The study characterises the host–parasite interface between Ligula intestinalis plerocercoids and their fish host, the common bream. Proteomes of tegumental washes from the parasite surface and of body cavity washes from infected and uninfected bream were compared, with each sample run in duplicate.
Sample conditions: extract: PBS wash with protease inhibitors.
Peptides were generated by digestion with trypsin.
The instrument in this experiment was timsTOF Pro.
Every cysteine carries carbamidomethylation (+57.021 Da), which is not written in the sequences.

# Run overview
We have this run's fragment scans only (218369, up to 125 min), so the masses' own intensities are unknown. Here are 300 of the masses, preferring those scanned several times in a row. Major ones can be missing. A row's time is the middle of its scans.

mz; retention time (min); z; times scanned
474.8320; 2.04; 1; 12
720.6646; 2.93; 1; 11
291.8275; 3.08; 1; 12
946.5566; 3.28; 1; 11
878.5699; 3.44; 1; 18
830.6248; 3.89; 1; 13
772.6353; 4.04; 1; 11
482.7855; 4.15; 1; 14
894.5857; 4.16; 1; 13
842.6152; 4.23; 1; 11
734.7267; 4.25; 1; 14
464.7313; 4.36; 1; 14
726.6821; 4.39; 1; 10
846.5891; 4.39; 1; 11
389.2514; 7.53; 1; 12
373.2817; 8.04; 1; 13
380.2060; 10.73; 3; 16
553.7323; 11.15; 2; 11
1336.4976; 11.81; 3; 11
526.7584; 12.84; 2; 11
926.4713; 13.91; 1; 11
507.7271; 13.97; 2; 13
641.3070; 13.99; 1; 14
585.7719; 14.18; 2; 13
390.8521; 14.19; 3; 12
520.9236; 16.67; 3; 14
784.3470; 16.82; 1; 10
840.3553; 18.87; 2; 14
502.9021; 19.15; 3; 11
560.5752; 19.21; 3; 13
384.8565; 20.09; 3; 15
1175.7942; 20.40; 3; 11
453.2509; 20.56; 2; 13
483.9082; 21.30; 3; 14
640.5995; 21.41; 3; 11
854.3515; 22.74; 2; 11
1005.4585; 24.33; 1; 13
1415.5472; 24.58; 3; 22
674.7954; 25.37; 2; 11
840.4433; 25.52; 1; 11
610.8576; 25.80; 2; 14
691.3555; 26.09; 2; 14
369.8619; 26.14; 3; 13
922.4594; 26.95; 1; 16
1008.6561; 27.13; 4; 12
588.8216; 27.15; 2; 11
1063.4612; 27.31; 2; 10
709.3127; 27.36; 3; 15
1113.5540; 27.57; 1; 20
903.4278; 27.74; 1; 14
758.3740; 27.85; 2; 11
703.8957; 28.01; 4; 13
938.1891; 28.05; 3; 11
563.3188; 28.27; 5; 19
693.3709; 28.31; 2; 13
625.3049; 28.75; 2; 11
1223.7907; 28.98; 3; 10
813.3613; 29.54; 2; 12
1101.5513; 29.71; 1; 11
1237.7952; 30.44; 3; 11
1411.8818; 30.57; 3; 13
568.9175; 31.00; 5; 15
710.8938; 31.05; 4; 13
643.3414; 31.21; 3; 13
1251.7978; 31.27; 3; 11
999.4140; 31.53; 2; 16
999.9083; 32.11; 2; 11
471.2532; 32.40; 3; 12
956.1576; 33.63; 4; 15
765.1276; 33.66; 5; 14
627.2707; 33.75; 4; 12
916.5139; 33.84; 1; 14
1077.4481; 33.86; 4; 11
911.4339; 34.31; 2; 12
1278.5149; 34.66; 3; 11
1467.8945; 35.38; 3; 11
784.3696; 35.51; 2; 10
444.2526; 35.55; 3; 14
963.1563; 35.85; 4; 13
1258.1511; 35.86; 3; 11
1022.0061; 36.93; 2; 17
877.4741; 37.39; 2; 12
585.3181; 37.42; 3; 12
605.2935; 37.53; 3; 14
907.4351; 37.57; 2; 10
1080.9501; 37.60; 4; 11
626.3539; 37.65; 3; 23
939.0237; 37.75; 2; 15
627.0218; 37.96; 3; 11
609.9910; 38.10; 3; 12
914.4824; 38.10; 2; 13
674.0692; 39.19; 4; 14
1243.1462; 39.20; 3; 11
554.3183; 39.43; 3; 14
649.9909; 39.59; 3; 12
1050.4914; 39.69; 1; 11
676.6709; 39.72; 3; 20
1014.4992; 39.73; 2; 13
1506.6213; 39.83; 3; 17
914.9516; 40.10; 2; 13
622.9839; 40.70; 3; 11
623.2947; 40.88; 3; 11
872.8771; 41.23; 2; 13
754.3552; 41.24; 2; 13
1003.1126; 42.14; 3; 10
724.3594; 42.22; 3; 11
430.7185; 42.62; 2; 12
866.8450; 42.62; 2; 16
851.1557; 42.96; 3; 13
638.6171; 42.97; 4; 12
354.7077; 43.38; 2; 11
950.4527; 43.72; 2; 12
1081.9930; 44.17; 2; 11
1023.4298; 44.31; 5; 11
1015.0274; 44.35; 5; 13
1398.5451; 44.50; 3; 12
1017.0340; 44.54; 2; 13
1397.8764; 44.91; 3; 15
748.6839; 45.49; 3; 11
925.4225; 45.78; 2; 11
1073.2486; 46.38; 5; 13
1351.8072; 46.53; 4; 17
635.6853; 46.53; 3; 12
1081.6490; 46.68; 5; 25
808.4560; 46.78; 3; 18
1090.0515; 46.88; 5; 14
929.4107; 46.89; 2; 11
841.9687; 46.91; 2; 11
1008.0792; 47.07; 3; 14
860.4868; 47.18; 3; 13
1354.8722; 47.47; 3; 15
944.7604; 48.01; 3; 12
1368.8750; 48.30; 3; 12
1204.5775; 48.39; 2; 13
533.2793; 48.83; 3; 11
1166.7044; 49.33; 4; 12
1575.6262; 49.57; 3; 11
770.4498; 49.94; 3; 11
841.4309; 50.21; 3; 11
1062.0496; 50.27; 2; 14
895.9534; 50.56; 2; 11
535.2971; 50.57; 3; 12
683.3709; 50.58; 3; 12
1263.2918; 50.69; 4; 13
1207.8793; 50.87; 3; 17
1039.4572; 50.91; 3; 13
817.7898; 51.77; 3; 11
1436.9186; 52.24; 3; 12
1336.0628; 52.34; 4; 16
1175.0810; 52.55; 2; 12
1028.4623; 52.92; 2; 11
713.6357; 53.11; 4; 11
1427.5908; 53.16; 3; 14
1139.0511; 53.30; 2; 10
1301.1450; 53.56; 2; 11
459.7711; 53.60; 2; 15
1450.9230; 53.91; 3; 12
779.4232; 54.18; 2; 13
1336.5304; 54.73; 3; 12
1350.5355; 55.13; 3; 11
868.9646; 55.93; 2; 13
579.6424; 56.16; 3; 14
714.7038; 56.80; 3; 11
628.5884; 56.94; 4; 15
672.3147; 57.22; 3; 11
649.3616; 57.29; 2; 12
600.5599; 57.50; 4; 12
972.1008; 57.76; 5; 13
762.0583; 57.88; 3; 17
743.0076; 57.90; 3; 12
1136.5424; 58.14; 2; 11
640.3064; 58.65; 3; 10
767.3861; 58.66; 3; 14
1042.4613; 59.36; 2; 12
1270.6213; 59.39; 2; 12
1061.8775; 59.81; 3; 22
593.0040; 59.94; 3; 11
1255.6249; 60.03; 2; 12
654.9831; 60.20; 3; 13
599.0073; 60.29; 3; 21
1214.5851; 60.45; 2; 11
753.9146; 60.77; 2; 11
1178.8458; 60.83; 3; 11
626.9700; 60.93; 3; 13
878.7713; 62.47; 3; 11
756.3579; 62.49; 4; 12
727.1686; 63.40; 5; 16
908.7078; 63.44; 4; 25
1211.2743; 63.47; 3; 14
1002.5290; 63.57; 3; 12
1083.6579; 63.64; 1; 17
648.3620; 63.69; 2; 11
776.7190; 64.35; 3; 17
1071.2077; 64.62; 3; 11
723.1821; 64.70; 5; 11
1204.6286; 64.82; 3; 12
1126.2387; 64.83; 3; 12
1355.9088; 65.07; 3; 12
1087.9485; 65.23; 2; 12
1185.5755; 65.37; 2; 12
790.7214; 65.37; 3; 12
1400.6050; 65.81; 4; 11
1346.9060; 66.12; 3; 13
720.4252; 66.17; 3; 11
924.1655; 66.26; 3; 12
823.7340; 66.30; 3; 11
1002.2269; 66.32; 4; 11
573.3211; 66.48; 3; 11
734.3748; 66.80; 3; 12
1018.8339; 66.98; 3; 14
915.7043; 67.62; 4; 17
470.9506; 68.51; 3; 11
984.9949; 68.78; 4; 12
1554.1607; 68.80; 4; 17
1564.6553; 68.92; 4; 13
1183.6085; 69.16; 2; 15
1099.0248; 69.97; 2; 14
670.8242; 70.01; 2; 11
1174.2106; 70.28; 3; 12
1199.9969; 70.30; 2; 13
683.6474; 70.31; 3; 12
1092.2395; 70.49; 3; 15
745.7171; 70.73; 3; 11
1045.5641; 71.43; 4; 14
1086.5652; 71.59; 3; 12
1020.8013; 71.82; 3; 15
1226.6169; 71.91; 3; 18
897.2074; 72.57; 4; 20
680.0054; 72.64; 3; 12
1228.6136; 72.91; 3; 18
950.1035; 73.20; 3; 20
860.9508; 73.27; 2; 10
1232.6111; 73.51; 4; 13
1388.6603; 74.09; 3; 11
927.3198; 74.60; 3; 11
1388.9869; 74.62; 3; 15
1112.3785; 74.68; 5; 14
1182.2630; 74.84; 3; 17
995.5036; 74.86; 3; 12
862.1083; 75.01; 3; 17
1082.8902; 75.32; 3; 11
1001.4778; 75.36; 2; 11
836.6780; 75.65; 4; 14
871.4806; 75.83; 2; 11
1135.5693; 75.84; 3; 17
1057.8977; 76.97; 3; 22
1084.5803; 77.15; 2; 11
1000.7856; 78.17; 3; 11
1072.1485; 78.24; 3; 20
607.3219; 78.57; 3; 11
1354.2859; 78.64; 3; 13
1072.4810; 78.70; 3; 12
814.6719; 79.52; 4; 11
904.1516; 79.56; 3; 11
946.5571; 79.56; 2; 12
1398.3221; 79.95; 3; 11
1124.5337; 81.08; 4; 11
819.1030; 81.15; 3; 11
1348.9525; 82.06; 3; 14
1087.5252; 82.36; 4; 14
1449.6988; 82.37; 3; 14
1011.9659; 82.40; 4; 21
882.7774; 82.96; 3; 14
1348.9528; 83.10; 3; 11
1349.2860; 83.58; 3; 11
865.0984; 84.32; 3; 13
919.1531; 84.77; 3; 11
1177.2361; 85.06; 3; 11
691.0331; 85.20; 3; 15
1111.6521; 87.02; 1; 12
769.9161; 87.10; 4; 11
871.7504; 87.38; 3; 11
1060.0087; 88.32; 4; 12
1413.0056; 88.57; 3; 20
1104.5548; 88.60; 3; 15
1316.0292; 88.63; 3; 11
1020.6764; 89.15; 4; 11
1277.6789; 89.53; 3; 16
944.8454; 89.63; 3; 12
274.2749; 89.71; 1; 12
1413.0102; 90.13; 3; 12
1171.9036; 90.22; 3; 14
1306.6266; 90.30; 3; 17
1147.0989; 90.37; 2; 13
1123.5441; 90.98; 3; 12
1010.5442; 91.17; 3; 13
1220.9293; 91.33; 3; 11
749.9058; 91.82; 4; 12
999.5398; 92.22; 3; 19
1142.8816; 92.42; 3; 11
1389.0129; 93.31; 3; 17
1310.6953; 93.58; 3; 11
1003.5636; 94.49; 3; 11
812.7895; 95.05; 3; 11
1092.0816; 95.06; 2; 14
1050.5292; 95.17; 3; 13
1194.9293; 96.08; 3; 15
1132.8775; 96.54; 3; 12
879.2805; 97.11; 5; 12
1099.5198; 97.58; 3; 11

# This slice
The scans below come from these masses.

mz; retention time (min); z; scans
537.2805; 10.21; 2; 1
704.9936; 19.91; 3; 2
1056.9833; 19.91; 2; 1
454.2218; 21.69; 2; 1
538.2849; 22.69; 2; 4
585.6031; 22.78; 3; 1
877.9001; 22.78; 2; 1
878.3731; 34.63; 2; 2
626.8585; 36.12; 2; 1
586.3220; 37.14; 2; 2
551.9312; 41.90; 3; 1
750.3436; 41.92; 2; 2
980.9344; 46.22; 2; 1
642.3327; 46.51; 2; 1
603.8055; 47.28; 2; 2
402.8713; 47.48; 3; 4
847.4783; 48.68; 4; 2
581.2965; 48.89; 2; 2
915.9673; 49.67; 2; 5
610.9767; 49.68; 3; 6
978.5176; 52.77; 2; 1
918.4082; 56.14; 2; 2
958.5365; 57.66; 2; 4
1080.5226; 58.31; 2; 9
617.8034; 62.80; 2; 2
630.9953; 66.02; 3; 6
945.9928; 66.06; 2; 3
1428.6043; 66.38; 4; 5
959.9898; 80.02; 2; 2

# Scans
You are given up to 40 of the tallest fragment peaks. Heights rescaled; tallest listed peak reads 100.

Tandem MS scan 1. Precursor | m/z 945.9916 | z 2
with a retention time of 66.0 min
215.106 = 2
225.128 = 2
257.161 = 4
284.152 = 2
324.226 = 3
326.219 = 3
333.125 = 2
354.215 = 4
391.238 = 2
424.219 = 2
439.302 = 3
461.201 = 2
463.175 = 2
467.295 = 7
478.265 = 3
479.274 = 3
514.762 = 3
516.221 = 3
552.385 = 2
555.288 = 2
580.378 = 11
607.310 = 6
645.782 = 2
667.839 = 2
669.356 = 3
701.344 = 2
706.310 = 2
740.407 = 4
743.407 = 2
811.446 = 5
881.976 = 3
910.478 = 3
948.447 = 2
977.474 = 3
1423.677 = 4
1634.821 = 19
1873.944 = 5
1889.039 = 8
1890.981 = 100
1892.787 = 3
Matches:
1. AGKPIICATQMLESMIK (99%)
Marked peaks: 391.238 y3 +MIK; 478.265 y4 +S; 607.310 y5 +E; 1634.821 y14; 881.976 y15++ +K; 910.478 y16++ +G; 257.161 b3 +AGK; 354.215 b4 +P; 467.295 b5 +I; 580.378 b6 +I; 740.407 b7 +C; 811.446 b8 +A; 326.219 a4; 439.302 a5; 552.385 a6; 1890.981 p; 324.226 internal-PII

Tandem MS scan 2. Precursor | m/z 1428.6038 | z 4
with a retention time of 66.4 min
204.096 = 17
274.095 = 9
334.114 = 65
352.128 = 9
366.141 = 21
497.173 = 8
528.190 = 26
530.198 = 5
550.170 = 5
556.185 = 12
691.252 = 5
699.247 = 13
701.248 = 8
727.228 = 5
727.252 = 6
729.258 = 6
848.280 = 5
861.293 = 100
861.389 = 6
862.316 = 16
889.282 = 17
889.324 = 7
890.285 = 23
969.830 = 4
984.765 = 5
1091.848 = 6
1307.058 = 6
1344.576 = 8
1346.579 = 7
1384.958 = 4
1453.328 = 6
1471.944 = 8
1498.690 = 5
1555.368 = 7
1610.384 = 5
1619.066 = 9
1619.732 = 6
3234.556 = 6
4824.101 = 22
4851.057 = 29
Matches: no reliable match

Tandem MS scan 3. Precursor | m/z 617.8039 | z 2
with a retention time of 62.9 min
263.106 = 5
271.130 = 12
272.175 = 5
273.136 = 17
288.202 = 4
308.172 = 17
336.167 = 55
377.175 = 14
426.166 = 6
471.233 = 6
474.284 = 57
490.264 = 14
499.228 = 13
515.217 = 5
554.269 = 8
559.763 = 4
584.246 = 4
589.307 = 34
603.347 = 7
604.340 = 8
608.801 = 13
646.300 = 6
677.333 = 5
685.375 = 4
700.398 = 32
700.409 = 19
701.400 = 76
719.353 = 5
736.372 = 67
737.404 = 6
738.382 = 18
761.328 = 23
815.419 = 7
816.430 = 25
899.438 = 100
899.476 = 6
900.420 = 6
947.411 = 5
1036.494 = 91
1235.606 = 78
Matches:
1. [Formyl]-VAHYFDWIR (85%)
Marked peaks: 288.202 y2 +IR; 474.284 y3 +W; 589.307 y4 +D; 736.372 y5 +F; 899.438 y6 +Y; 1036.494 y7 +H; 554.269 y8++ +A; 336.167 b3 +[Formyl]-VAH; 499.228 b4 +Y; 646.300 b5 +F; 761.328 b6 +D; 947.411 b7 +W; 719.353 y5-NH3; 308.172 a3; 471.233 a4; 608.801 p-H2O++; 426.166 internal-YFD

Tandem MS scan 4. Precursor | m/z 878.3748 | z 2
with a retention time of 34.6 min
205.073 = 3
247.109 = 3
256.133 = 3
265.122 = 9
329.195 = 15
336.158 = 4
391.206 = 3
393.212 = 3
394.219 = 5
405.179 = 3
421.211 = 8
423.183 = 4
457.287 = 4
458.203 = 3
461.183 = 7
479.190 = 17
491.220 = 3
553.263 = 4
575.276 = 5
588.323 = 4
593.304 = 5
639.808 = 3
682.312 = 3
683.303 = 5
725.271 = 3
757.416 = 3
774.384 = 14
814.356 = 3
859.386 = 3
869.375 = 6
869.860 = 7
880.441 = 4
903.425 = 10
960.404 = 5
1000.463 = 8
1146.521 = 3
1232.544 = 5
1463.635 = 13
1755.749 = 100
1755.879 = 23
Matches:
1. EYWMDQEGEMKPGR (99%)
Marked peaks: 329.195 y3 +PGR; 457.287 y4 +K; 588.323 y5 +M; 774.384 y7 +GE; 903.425 y8 +E; 1146.521 y10 +DQ; 1463.635 y12 +WM; 479.190 b3 +EYW; 725.271 b5 +MD; 461.183 b3-H2O; 265.122 a2; 869.375 p-H2O++; 869.860 p-NH3++; 1755.749 p

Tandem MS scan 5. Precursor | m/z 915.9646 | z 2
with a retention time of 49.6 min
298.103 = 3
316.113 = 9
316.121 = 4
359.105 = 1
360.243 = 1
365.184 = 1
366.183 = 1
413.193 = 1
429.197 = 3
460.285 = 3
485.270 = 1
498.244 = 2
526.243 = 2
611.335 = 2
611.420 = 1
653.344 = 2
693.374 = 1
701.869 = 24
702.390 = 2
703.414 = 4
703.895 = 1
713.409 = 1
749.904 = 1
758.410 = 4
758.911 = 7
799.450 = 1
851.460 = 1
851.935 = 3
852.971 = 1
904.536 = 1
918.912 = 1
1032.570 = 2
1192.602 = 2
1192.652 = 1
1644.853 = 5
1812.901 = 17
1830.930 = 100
Matches:
1. EGELPICESLKDTIAR (99%)
Marked peaks: 460.285 y4; 703.414 y6 +KD; 1032.570 y9 +ESL; 1192.602 y10 +C; 653.344 y11++ +I; 701.869 y12++ +P; 758.410 y13++ +L; 1644.853 y14 +E; 316.113 b3 +EGE; 429.197 b4 +L; 526.243 b5 +P; 749.904 y13-NH3++; 298.103 b3-H2O; 1830.930 p

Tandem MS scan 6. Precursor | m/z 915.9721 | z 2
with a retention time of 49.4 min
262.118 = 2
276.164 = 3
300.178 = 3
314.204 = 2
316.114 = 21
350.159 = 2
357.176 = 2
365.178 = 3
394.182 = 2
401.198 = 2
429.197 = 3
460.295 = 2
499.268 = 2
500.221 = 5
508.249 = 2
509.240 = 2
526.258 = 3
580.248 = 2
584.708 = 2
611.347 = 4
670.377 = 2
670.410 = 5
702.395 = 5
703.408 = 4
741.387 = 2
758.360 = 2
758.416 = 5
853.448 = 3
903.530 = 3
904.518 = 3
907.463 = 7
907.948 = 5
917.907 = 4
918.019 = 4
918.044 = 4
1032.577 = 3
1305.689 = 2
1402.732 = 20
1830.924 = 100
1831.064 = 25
Same precursor as scan 5 and at about the same time. The peaks in common include that scan's b3, b4, y4, y6, y9 and y13++.
Matches:
1. EGELPICESLKDTIAR (90%)
Marked peaks: 460.295 y4; 703.408 y6 +KD; 903.530 y8 +SL; 1032.577 y9 +E; 1305.689 y11 +IC; 1402.732 y12 +P; 758.416 y13++ +L; 316.114 b3 +EGE; 429.197 b4 +L; 526.258 b5 +P; 508.249 b5-H2O; 907.463 p-NH3++; 1830.924 p; 500.221 internal-PICE

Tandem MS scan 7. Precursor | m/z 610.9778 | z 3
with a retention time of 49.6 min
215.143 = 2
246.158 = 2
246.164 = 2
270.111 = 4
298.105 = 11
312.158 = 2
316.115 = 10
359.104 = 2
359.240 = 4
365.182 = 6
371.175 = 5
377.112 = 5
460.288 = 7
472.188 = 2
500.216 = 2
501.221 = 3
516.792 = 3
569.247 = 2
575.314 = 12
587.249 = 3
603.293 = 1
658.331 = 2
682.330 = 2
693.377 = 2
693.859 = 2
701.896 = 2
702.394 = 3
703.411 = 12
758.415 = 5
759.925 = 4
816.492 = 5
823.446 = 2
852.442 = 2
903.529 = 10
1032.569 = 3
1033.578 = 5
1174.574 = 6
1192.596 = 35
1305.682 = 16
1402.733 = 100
The same neutral mass as scan 5, at another charge and at about the same time. The peaks in common include scan 5's b3, y4, y6, y9, y10 and y13++.
Matches:
1. EGELPICESLKDTIAR (99%)
Marked peaks: 246.158 y2 +AR; 359.240 y3 +I; 460.288 y4 +T; 575.314 y5 +D; 703.411 y6 +K; 816.492 y7 +L; 903.529 y8 +S; 1032.569 y9 +E; 516.792 y9++; 1192.596 y10 +C; 1305.682 y11 +I; 1402.733 y12 +P; 758.415 y13++ +L; 316.115 b3 +EGE; 1174.574 y10-H2O; 298.105 b3-H2O; 359.104 internal-CES-H2O; 371.175 internal-PIC; 377.112 internal-CES; 500.216 internal-PICE; 587.249 internal-PICES

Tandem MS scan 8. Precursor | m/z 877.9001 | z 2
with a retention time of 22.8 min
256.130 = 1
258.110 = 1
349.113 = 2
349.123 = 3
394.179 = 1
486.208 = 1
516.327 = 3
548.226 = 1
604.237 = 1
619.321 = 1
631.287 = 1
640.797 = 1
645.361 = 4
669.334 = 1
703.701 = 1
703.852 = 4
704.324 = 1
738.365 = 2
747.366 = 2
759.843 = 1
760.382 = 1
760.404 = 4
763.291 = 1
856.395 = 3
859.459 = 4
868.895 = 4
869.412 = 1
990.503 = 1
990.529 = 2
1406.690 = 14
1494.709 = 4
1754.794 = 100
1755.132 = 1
Matches:
1. TCSPGTYEVDEGGVRK (90%)
Marked peaks: 516.327 y5; 645.361 y6 +E; 760.404 y7 +D; 859.459 y8 +V; 1406.690 y13; 703.852 y13++; 747.366 y14++ +S; 349.113 b3 +TCS; 604.237 b6 +PGT; 738.365 y14-H2O++; 868.895 p-H2O++; 1754.794 p; 256.130 internal-PGT

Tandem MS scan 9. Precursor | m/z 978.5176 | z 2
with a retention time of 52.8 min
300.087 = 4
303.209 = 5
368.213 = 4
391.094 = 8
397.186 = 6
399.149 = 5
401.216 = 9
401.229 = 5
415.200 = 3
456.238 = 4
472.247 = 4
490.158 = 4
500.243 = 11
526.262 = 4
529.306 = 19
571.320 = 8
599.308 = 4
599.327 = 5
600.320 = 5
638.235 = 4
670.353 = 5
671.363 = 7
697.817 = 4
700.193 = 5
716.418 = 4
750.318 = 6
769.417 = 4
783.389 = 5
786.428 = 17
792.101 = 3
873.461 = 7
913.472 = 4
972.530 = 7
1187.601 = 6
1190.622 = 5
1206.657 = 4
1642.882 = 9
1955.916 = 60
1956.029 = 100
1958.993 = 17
Matches:
1. LAQ[Deamidated]WVAVQSVSAWPEKR (95%)
Marked peaks: 303.209 y2 +KR; 529.306 y4 +PE; 786.428 y6 +AW; 873.461 y7 +S; 972.530 y8 +V; 1187.601 y10 +QS; 1642.882 y14; 500.243 b4; 599.327 b5 +V; 670.353 b6 +A; 769.417 b7 +V; 913.472 y16-NH3++; 571.320 a5; 1956.029 p

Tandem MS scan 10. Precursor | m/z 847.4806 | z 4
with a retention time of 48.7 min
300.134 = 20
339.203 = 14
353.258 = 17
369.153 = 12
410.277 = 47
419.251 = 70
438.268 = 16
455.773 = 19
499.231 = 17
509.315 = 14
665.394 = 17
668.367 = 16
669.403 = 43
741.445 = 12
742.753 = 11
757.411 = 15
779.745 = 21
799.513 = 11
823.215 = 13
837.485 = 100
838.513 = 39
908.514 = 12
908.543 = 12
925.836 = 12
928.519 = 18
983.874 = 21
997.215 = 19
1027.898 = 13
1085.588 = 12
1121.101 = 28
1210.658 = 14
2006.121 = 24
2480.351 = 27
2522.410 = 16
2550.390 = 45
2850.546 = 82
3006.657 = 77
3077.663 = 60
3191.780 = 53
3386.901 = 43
Matches:
1. VPLAGAAGGPGIGRAAGRGIPAGVPMPQAPAGLAGPVR isolated at M+2 (60%)
Marked peaks: 669.403 y7; 837.485 y9 +PA; 419.251 y9++; 908.543 y10 +A; 928.519 y20++; 438.268 b5; 509.315 b6 +A; 2006.121 b24-H2O; 410.277 a5; 339.203 internal-PLAG

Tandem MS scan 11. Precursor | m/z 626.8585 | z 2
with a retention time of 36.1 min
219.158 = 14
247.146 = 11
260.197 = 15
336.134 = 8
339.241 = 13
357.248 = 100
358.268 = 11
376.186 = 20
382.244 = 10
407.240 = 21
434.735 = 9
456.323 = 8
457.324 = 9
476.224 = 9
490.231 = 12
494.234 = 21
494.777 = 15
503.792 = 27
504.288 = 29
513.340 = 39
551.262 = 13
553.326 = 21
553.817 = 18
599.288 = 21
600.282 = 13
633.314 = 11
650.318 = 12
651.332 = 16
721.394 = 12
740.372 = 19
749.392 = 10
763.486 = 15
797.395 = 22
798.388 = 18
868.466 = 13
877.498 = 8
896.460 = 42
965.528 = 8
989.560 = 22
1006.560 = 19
Matches:
1. FVENHIGVPIK (99%)
Marked peaks: 260.197 y2 +IK; 357.248 y3 +P; 456.323 y4 +V; 513.340 y5 +G; 763.486 y7 +HI; 382.244 y7++; 1006.560 y9 +EN; 503.792 y9++; 553.326 y10++ +V; 247.146 b2 +FV; 376.186 b3 +E; 490.231 b4 +N; 740.372 b6 +HI; 797.395 b7 +G; 896.460 b8 +V; 339.241 y3-H2O; 989.560 y9-NH3; 494.777 y9-H2O++; 868.466 a8; 407.240 internal-HIGV; 494.234 internal-ENHI; 504.288 y9++ 13C

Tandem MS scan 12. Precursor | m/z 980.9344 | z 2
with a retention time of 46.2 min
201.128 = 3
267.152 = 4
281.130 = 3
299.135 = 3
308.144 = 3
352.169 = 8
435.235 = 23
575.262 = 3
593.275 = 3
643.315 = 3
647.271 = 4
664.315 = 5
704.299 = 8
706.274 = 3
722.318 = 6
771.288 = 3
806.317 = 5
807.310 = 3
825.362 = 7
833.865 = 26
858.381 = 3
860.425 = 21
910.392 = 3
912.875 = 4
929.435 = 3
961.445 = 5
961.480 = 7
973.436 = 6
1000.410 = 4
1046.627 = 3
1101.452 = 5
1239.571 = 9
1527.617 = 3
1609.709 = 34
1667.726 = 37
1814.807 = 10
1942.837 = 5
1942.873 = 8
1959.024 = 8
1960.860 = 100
Matches:
1. FFGPGSEYDTPVNDPYR (99%)
Marked peaks: 435.235 y3 +PYR; 664.315 y5 +ND; 860.425 y7 +PV; 961.480 y8 +T; 1239.571 y10 +YD; 1609.709 y14; 833.865 y15++ +G; 352.169 b3 +FFG; 593.275 b6 +PGS; 722.318 b7 +E; 1000.410 b9 +YD; 1101.452 b10 +T; 647.271 y5-NH3; 825.362 y15-NH3++; 575.262 b6-H2O; 704.299 b7-H2O; 267.152 a2; 299.135 internal-GPGS

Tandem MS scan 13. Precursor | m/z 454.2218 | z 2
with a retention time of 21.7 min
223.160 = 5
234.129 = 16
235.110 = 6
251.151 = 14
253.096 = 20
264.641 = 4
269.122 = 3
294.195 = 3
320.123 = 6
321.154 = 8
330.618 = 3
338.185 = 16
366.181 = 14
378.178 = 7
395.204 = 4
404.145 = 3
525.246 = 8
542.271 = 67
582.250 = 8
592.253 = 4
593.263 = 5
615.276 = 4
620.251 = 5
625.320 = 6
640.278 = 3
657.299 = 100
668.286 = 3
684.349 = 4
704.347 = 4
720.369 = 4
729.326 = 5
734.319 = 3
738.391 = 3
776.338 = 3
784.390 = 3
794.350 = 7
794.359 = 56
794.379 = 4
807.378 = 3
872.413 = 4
Matches:
1. LHDFGYR (90%)
Marked peaks: 338.185 y2 +YR; 395.204 y3 +G; 542.271 y4 +F; 657.299 y5 +D; 794.359 y6 +H; 251.151 b2 +LH; 366.181 b3 +D; 321.154 y2-NH3; 378.178 y3-NH3; 525.246 y4-NH3; 640.278 y5-NH3; 776.338 y6-H2O; 223.160 a2; 253.096 internal-HD; 320.123 internal-DFG

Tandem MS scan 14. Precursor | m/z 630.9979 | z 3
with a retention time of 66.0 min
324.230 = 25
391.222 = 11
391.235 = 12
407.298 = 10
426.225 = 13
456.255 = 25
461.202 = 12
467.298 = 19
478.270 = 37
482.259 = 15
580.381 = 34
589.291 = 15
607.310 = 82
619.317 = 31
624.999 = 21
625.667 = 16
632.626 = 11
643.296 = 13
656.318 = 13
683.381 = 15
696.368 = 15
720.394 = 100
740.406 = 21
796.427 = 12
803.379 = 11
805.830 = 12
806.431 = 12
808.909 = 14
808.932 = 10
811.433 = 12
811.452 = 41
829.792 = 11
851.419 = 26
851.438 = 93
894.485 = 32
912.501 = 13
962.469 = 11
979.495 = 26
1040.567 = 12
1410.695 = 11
The same neutral mass as scan 1, in a different charge state and at about the same time. Shared peaks include that scan's b5, b6, b7, b8, y3, y4 and y5.
Matches:
1. AGKPIICATQMLESMIK (99%)
Marked peaks: 391.235 y3 +MIK; 478.270 y4 +S; 607.310 y5 +E; 720.394 y6 +L; 851.438 y7 +M; 426.225 y7++; 979.495 y8 +Q; 656.318 y11++ +CAT; 467.298 b5; 580.381 b6 +I; 740.406 b7 +C; 811.452 b8 +A; 912.501 b9 +T; 1040.567 b10 +Q; 589.291 y5-H2O; 962.469 y8-NH3; 808.909 y14-H2O++; 894.485 b9-H2O; 624.999 p-H2O+++; 324.230 internal-PII

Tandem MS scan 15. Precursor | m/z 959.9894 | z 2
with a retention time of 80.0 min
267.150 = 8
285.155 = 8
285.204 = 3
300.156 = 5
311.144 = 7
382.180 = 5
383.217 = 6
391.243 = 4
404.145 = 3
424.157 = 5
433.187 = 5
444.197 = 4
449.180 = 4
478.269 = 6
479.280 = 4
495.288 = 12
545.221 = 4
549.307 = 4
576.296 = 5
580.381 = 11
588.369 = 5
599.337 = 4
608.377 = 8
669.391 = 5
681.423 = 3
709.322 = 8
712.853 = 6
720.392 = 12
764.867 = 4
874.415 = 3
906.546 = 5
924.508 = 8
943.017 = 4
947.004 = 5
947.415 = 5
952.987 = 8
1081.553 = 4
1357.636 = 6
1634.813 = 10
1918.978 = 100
Matches:
1. [Formyl]-AGKPIICATQMLESMIK (40%)
Marked peaks: 391.243 y3 +MIK; 478.269 y4 +S; 720.392 y6 +LE; 576.296 y10++; 712.853 y12++ +IC; 1634.813 y14 +PI; 285.155 b3 +[Formyl]-AGK; 495.288 b5 +PI; 608.377 b6 +I; 764.867 b14++; 267.150 b3-H2O; 580.381 a6; 1918.978 p

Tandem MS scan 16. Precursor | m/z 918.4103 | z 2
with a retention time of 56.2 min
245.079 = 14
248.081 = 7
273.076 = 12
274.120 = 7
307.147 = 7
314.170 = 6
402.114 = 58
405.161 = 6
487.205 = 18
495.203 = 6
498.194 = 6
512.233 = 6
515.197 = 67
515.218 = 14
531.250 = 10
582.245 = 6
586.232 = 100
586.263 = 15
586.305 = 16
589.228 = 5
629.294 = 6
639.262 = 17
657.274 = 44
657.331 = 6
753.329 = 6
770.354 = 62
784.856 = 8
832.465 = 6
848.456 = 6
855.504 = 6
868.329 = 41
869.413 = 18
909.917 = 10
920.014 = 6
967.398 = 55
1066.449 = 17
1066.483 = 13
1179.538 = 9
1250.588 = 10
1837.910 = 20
Matches:
1. [Acetyl]-DDEIAALVVDNGSGMCK (99%)
Marked peaks: 307.147 y2 +CK; 495.203 y4 +GM; 582.245 y5 +S; 639.262 y6 +G; 868.329 y8 +DN; 967.398 y9 +V; 1066.449 y10 +V; 1179.538 y11 +L; 1250.588 y12 +A; 273.076 b2 +[Acetyl]-DD; 402.114 b3 +E; 515.197 b4 +I; 586.232 b5 +A; 657.274 b6 +A; 770.354 b7 +L; 869.413 b8 +V; 245.079 a2; 487.205 a4; 314.170 internal-EIA

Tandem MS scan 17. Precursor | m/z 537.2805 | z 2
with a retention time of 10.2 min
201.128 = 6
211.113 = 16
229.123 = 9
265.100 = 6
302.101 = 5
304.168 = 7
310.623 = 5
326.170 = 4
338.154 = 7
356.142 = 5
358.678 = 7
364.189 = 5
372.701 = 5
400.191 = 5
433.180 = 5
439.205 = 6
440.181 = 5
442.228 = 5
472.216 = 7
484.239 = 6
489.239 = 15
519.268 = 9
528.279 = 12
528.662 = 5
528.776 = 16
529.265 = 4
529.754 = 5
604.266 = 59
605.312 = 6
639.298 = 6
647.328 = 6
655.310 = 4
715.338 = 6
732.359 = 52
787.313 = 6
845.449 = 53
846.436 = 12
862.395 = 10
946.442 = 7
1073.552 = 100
Matches:
1. EVLKDQEGR (95%)
Marked peaks: 489.239 y4; 604.266 y5 +D; 732.359 y6 +K; 845.449 y7 +L; 472.216 y4-NH3; 715.338 y6-NH3; 528.279 p-H2O++; 528.776 p-NH3++; 1073.552 p

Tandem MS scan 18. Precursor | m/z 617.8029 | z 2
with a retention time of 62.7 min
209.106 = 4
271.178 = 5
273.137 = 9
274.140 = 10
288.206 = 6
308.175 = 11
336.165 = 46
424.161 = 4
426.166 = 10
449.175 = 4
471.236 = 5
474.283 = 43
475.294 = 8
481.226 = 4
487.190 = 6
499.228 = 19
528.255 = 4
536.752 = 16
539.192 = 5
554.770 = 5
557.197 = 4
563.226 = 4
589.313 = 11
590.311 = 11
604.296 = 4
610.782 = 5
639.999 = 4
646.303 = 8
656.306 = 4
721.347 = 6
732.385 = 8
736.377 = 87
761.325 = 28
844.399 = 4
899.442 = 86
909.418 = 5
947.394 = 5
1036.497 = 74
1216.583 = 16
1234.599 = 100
Same precursor as scan 3 and at about the same time. The peaks in common include scan 3's b6, b7, y2, y3, y4, y5, y6 and y7.
Matches:
1. [Formyl]-VAHYFDWIR (85%)
Marked peaks: 288.206 y2 +IR; 474.283 y3 +W; 589.313 y4 +D; 736.377 y5 +F; 899.442 y6 +Y; 1036.497 y7 +H; 336.165 b3 +[Formyl]-VAH; 499.228 b4 +Y; 646.303 b5 +F; 761.325 b6 +D; 947.394 b7 +W; 271.178 y2-NH3; 481.226 b4-H2O; 308.175 a3; 471.236 a4; 1234.599 p; 426.166 internal-YFD; 563.226 internal-HYFD

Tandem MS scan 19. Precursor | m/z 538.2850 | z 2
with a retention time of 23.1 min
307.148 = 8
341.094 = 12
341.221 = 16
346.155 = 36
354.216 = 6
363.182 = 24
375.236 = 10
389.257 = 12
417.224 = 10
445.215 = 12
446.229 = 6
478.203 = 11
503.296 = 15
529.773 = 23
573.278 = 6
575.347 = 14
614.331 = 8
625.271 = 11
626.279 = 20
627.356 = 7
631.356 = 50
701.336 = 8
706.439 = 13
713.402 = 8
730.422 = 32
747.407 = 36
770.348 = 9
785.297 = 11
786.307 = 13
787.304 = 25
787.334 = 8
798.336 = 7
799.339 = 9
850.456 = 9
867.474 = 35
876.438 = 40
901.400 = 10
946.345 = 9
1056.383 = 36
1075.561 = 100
Matches:
1. [Gln->pyro-Glu]-QPHVQQISR (99%)
Marked peaks: 375.236 y3 +ISR; 503.296 y4 +Q; 631.356 y5 +Q; 730.422 y6 +V; 867.474 y7 +H; 346.155 b3 +[Gln->pyro-Glu]-QPH; 445.215 b4 +V; 573.278 b5 +Q; 701.336 b6 +Q; 614.331 y5-NH3; 713.402 y6-NH3; 850.456 y7-NH3; 417.224 a4; 529.773 p-NH3++; 1075.561 p

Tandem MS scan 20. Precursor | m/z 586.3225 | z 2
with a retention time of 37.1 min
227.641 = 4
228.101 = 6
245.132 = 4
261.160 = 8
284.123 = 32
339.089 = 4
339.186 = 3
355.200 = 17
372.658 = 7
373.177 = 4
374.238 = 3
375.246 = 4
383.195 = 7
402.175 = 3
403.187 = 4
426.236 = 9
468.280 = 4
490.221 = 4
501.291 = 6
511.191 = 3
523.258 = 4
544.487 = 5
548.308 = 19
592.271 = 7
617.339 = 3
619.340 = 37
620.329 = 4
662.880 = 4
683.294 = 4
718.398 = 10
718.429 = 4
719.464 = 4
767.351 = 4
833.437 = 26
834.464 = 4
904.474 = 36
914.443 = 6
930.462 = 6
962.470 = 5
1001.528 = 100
Matches:
1. GLPADVASSLNK (99%)
Marked peaks: 261.160 y2 +NK; 374.238 y3 +L; 548.308 y5 +SS; 619.340 y6 +A; 718.398 y7 +V; 833.437 y8 +D; 904.474 y9 +A; 1001.528 y10 +P; 284.123 internal-PAD; 383.195 internal-PADV

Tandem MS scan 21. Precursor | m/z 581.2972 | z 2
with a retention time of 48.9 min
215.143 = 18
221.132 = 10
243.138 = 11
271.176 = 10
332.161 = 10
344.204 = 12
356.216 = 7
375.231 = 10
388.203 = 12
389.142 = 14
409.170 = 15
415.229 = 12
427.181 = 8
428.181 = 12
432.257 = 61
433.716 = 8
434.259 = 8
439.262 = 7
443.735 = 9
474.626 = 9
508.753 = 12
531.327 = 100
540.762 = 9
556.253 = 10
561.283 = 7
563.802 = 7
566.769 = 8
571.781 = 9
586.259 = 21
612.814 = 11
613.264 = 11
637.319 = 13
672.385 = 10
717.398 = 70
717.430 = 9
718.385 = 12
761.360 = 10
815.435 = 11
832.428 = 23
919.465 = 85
Matches:
1. ELSDWVGSLR (99%)
Marked peaks: 375.231 y3 +SLR; 432.257 y4 +G; 531.327 y5 +V; 717.398 y6 +W; 832.428 y7 +D; 919.465 y8 +S; 243.138 b2 +EL; 271.176 y2-NH3; 415.229 y4-NH3; 427.181 b4-H2O; 613.264 b5-H2O; 215.143 a2

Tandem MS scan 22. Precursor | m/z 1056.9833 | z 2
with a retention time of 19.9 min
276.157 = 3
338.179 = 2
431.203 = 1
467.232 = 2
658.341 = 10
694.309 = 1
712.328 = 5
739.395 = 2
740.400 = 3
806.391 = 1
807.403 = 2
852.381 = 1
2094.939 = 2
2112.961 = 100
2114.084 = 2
Matches:
1. VTHESSAQEGQTEAPGLDEK (90%)
Marked peaks: 276.157 y2 +EK; 658.341 y6; 338.179 b3 +VTH; 467.232 b4 +E; 712.328 b7 +SSA; 694.309 b7-H2O; 2112.961 p

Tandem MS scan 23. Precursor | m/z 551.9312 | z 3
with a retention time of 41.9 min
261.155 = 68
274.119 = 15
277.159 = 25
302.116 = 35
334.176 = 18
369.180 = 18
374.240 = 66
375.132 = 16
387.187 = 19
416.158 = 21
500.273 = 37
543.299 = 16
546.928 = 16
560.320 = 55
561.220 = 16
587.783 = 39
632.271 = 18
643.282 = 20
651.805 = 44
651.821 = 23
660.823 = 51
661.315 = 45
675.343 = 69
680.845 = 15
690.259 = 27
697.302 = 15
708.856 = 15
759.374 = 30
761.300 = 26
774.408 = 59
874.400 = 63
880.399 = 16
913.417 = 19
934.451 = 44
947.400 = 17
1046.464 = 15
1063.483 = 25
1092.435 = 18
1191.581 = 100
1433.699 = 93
Matches:
1. GYLEKECVDWLNK (99%)
Marked peaks: 261.155 y2 +NK; 374.240 y3 +L; 560.320 y4 +W; 675.343 y5 +D; 774.408 y6 +V; 934.451 y7 +C; 1063.483 y8 +E; 1191.581 y9 +K; 660.823 y10++ +E; 1433.699 y11 +L; 334.176 b3 +GYL; 880.399 b7; 543.299 y4-NH3; 1046.464 y8-NH3; 587.783 y9-NH3++; 651.805 y10-H2O++; 708.856 y11-NH3++; 632.271 b10-NH3++; 369.180 internal-EKE-H2O; 375.132 internal-CVD; 387.187 internal-EKE; 500.273 internal-LEKE

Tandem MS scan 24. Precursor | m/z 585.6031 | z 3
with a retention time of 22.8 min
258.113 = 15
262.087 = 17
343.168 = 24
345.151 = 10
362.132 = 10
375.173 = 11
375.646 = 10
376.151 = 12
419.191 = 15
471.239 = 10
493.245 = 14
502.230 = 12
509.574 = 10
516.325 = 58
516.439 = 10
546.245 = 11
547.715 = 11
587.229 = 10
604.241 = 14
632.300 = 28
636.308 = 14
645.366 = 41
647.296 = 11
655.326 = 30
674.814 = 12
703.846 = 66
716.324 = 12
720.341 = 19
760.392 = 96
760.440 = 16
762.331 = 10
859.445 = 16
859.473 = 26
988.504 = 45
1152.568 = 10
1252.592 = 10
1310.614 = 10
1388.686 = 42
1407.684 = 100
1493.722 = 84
Same neutral mass as scan 8, at another charge and at about the same time. Shared peaks include scan 8's b6, y5, y6, y7, y8 and y13++.
Matches:
1. TCSPGTYEVDEGGVRK (99%)
Marked peaks: 516.325 y5; 645.366 y6 +E; 760.392 y7 +D; 859.473 y8 +V; 988.504 y9 +E; 655.326 y12++ +GTY; 703.846 y13++ +P; 1493.722 y14 +S; 262.087 b2 +TC; 604.241 b6; 1388.686 y13-H2O; 419.191 internal-PGTY

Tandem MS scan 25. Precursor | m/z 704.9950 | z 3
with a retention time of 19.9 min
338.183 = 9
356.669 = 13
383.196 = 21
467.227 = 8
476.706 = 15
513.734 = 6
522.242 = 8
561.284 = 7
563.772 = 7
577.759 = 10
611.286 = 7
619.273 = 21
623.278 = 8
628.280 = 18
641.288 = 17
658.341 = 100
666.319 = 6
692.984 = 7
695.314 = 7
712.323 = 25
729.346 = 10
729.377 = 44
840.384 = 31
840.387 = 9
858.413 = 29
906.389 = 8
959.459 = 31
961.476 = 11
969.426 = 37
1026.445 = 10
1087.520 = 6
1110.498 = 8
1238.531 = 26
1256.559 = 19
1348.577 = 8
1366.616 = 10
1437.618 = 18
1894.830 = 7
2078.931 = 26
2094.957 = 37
Same neutral mass as scan 22, in a different charge state and at about the same time. Recurring here: scan 22's b3, b4, b7 and y6.
Matches:
1. VTHESSAQEGQTEAPGLDEK (99%)
Marked peaks: 561.284 y5; 658.341 y6 +P; 729.377 y7 +A; 858.413 y8 +E; 959.459 y9 +T; 1087.520 y10 +Q; 338.183 b3 +VTH; 467.227 b4 +E; 641.288 b6 +SS; 712.323 b7 +A; 356.669 b7++; 840.384 b8 +Q; 969.426 b9 +E; 1026.445 b10 +G; 513.734 b10++; 577.759 b11++ +Q; 628.280 b12++ +T; 563.772 y11-H2O++; 1256.559 y12-NH3; 1894.830 y18-H2O; 623.278 b6-H2O; 476.706 b9-NH3++; 1238.531 b12-NH3; 619.273 b12-H2O++; 1437.618 b14-H2O

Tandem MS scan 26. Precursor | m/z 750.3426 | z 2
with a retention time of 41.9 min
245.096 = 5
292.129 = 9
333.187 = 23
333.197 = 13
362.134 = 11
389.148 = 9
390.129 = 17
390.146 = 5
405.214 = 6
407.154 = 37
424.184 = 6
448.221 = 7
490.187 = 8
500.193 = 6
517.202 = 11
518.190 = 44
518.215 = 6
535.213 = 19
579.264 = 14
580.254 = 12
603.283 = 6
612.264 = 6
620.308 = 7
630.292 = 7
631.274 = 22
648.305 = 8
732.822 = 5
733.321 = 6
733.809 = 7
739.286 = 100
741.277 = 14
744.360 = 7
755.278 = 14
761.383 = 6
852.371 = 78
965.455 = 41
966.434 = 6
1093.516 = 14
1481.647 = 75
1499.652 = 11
Matches:
1. QNYELLCMDGSR[Methyl] (65%)
2. QNYELLCMD[Methyl]GSR (20%)
Too few site-determining ions to place the modification firmly.
Marked peaks (first sequence): 333.187 y3 +GSR[Methyl]; 448.221 y4 +D; 579.264 y5 +M; 739.286 y6 +C; 852.371 y7 +L; 965.455 y8 +L; 535.213 b4; 648.305 b5 +L; 761.383 b6 +L; 389.148 b3-NH3; 517.202 b4-H2O; 518.190 b4-NH3; 630.292 b5-H2O; 631.274 b5-NH3; 744.360 b6-NH3; 620.308 a5; 407.154 internal-NYE

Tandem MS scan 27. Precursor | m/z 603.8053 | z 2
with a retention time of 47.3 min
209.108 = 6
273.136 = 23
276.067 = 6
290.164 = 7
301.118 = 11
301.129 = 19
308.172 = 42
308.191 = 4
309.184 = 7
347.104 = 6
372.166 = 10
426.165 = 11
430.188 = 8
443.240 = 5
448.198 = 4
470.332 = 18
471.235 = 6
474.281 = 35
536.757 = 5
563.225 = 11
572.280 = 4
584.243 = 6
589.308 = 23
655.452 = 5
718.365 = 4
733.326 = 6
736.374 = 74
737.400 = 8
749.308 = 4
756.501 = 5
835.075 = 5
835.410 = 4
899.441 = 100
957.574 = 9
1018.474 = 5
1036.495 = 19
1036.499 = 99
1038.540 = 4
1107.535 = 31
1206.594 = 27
Compared with scan 18, this peptide measures about 28.00 Da lighter. Recurring here: that scan's y3, y4, y5, y6 and y7. Moved by the same mass: scan 18's b3 to 308.172, b4 to 471.235, b6 to 733.326.
Matches:
1. VAHYFDWIR (99%)
Marked peaks: 474.281 y3 +WIR; 589.308 y4 +D; 736.374 y5 +F; 899.441 y6 +Y; 1036.499 y7 +H; 1107.535 y8 +A; 308.172 b3 +VAH; 471.235 b4 +Y; 733.326 b6 +FD; 572.280 y4-NH3; 718.365 y5-H2O; 443.240 a4; 273.136 internal-HY-CO; 301.129 internal-HY; 372.166 internal-AHY; 426.165 internal-YFD; 448.198 internal-HYF; 563.225 internal-HYFD

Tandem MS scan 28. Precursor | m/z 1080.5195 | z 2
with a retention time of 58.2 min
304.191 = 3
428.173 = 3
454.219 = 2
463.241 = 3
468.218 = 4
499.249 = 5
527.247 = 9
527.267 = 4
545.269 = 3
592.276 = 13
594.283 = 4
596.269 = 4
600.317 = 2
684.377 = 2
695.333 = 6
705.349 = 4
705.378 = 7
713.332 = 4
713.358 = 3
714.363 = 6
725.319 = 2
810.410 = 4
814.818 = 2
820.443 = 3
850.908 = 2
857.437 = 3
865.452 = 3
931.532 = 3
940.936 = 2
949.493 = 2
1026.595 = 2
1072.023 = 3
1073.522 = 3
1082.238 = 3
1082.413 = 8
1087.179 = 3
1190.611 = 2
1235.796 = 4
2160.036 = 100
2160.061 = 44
Matches: not identified

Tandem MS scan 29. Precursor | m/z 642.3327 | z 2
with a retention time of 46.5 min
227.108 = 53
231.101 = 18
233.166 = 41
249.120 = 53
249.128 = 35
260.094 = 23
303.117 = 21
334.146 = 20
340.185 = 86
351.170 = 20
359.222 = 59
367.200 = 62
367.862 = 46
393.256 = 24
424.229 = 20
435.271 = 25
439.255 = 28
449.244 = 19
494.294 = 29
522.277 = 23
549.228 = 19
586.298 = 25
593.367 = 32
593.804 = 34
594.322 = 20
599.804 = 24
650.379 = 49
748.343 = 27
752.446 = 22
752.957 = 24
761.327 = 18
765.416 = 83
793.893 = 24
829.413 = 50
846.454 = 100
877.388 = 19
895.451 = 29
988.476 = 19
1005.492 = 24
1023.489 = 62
Matches:
1. LFEEN[Deamidated]GVTFVK (99%)
Marked peaks: 393.256 y3 +FVK; 494.294 y4 +T; 593.367 y5 +V; 650.379 y6 +G; 765.416 y7 +N[Deamidated]; 1023.489 y9 +EE; 1005.492 y9-H2O; 233.166 a2

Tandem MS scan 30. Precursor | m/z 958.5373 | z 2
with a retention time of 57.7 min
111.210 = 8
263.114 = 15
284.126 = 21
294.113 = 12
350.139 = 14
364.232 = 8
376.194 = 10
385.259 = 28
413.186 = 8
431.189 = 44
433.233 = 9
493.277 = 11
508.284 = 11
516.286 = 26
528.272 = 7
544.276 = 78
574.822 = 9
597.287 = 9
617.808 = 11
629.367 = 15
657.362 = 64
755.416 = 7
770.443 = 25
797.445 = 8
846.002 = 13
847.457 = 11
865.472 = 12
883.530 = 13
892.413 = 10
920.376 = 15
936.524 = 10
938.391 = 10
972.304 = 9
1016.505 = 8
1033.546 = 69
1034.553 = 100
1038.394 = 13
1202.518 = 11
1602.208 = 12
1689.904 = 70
Matches:
1. LIPADFLIPAQSQHPIR (90%)
Marked peaks: 385.259 y3 +PIR; 865.472 y7; 1033.546 y9 +PA; 1689.904 y15; 657.362 b6; 770.443 b7 +L; 883.530 b8 +I; 847.457 y7-H2O; 508.284 y9-H2O++; 629.367 a6; 284.126 internal-PAD; 544.276 internal-PADFL

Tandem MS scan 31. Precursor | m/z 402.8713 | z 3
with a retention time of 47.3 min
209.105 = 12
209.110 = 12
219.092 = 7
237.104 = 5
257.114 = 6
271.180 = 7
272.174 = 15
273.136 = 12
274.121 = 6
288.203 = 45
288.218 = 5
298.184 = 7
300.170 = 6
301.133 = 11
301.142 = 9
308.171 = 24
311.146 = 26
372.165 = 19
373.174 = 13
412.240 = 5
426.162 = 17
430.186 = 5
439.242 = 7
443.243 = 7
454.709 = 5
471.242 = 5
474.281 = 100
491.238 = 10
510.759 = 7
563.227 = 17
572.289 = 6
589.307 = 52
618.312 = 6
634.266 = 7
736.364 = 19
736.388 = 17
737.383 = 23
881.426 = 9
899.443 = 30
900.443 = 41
Same neutral mass as scan 27, in a different charge state and at about the same time. Recurring here: scan 27's b3, b4, y3, y4, y5 and y6.
Matches:
1. VAHYFDWIR (99%)
Marked peaks: 288.203 y2 +IR; 474.281 y3 +W; 589.307 y4 +D; 736.388 y5 +F; 899.443 y6 +Y; 308.171 b3 +VAH; 471.242 b4 +Y; 618.312 b5 +F; 271.180 y2-NH3; 572.289 y4-NH3; 881.426 y6-H2O; 443.243 a4; 209.105 internal-AH; 272.174 internal-WI-CO; 300.170 internal-WI; 372.165 internal-AHY; 563.227 internal-HYFD

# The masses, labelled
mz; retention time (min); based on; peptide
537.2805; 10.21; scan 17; EVLKDQEGR
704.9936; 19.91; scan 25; VTHESSAQEGQTEAPGLDEK
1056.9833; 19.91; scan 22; VTHESSAQEGQTEAPGLDEK
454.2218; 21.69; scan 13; LHDFGYR
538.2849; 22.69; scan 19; [Gln->pyro-Glu]-QPHVQQISR
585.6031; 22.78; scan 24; TCSPGTYEVDEGGVRK
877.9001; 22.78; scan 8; TCSPGTYEVDEGGVRK
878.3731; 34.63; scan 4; EYWMDQEGEMKPGR
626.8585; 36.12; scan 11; FVENHIGVPIK
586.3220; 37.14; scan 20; GLPADVASSLNK
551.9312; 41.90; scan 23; GYLEKECVDWLNK
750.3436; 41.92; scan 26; QNYELLCMDGSR[Methyl] (site uncertain)
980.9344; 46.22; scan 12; FFGPGSEYDTPVNDPYR
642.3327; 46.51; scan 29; LFEEN[Deamidated]GVTFVK
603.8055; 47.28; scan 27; VAHYFDWIR
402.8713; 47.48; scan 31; VAHYFDWIR
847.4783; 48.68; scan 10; VPLAGAAGGPGIGRAAGRGIPAGVPMPQAPAGLAGPVR isolated at M+2 (uncertain)
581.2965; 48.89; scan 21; ELSDWVGSLR
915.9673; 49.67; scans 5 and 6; EGELPICESLKDTIAR
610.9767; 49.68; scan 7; EGELPICESLKDTIAR
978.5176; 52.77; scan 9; LAQ[Deamidated]WVAVQSVSAWPEKR
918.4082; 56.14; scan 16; [Acetyl]-DDEIAALVVDNGSGMCK
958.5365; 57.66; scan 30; LIPADFLIPAQSQHPIR
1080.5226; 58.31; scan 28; unlabelled
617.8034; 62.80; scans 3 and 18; [Formyl]-VAHYFDWIR
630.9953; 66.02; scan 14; AGKPIICATQMLESMIK
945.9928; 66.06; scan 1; AGKPIICATQMLESMIK
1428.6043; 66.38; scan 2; unlabelled
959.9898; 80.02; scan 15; [Formyl]-AGKPIICATQMLESMIK (only a guess)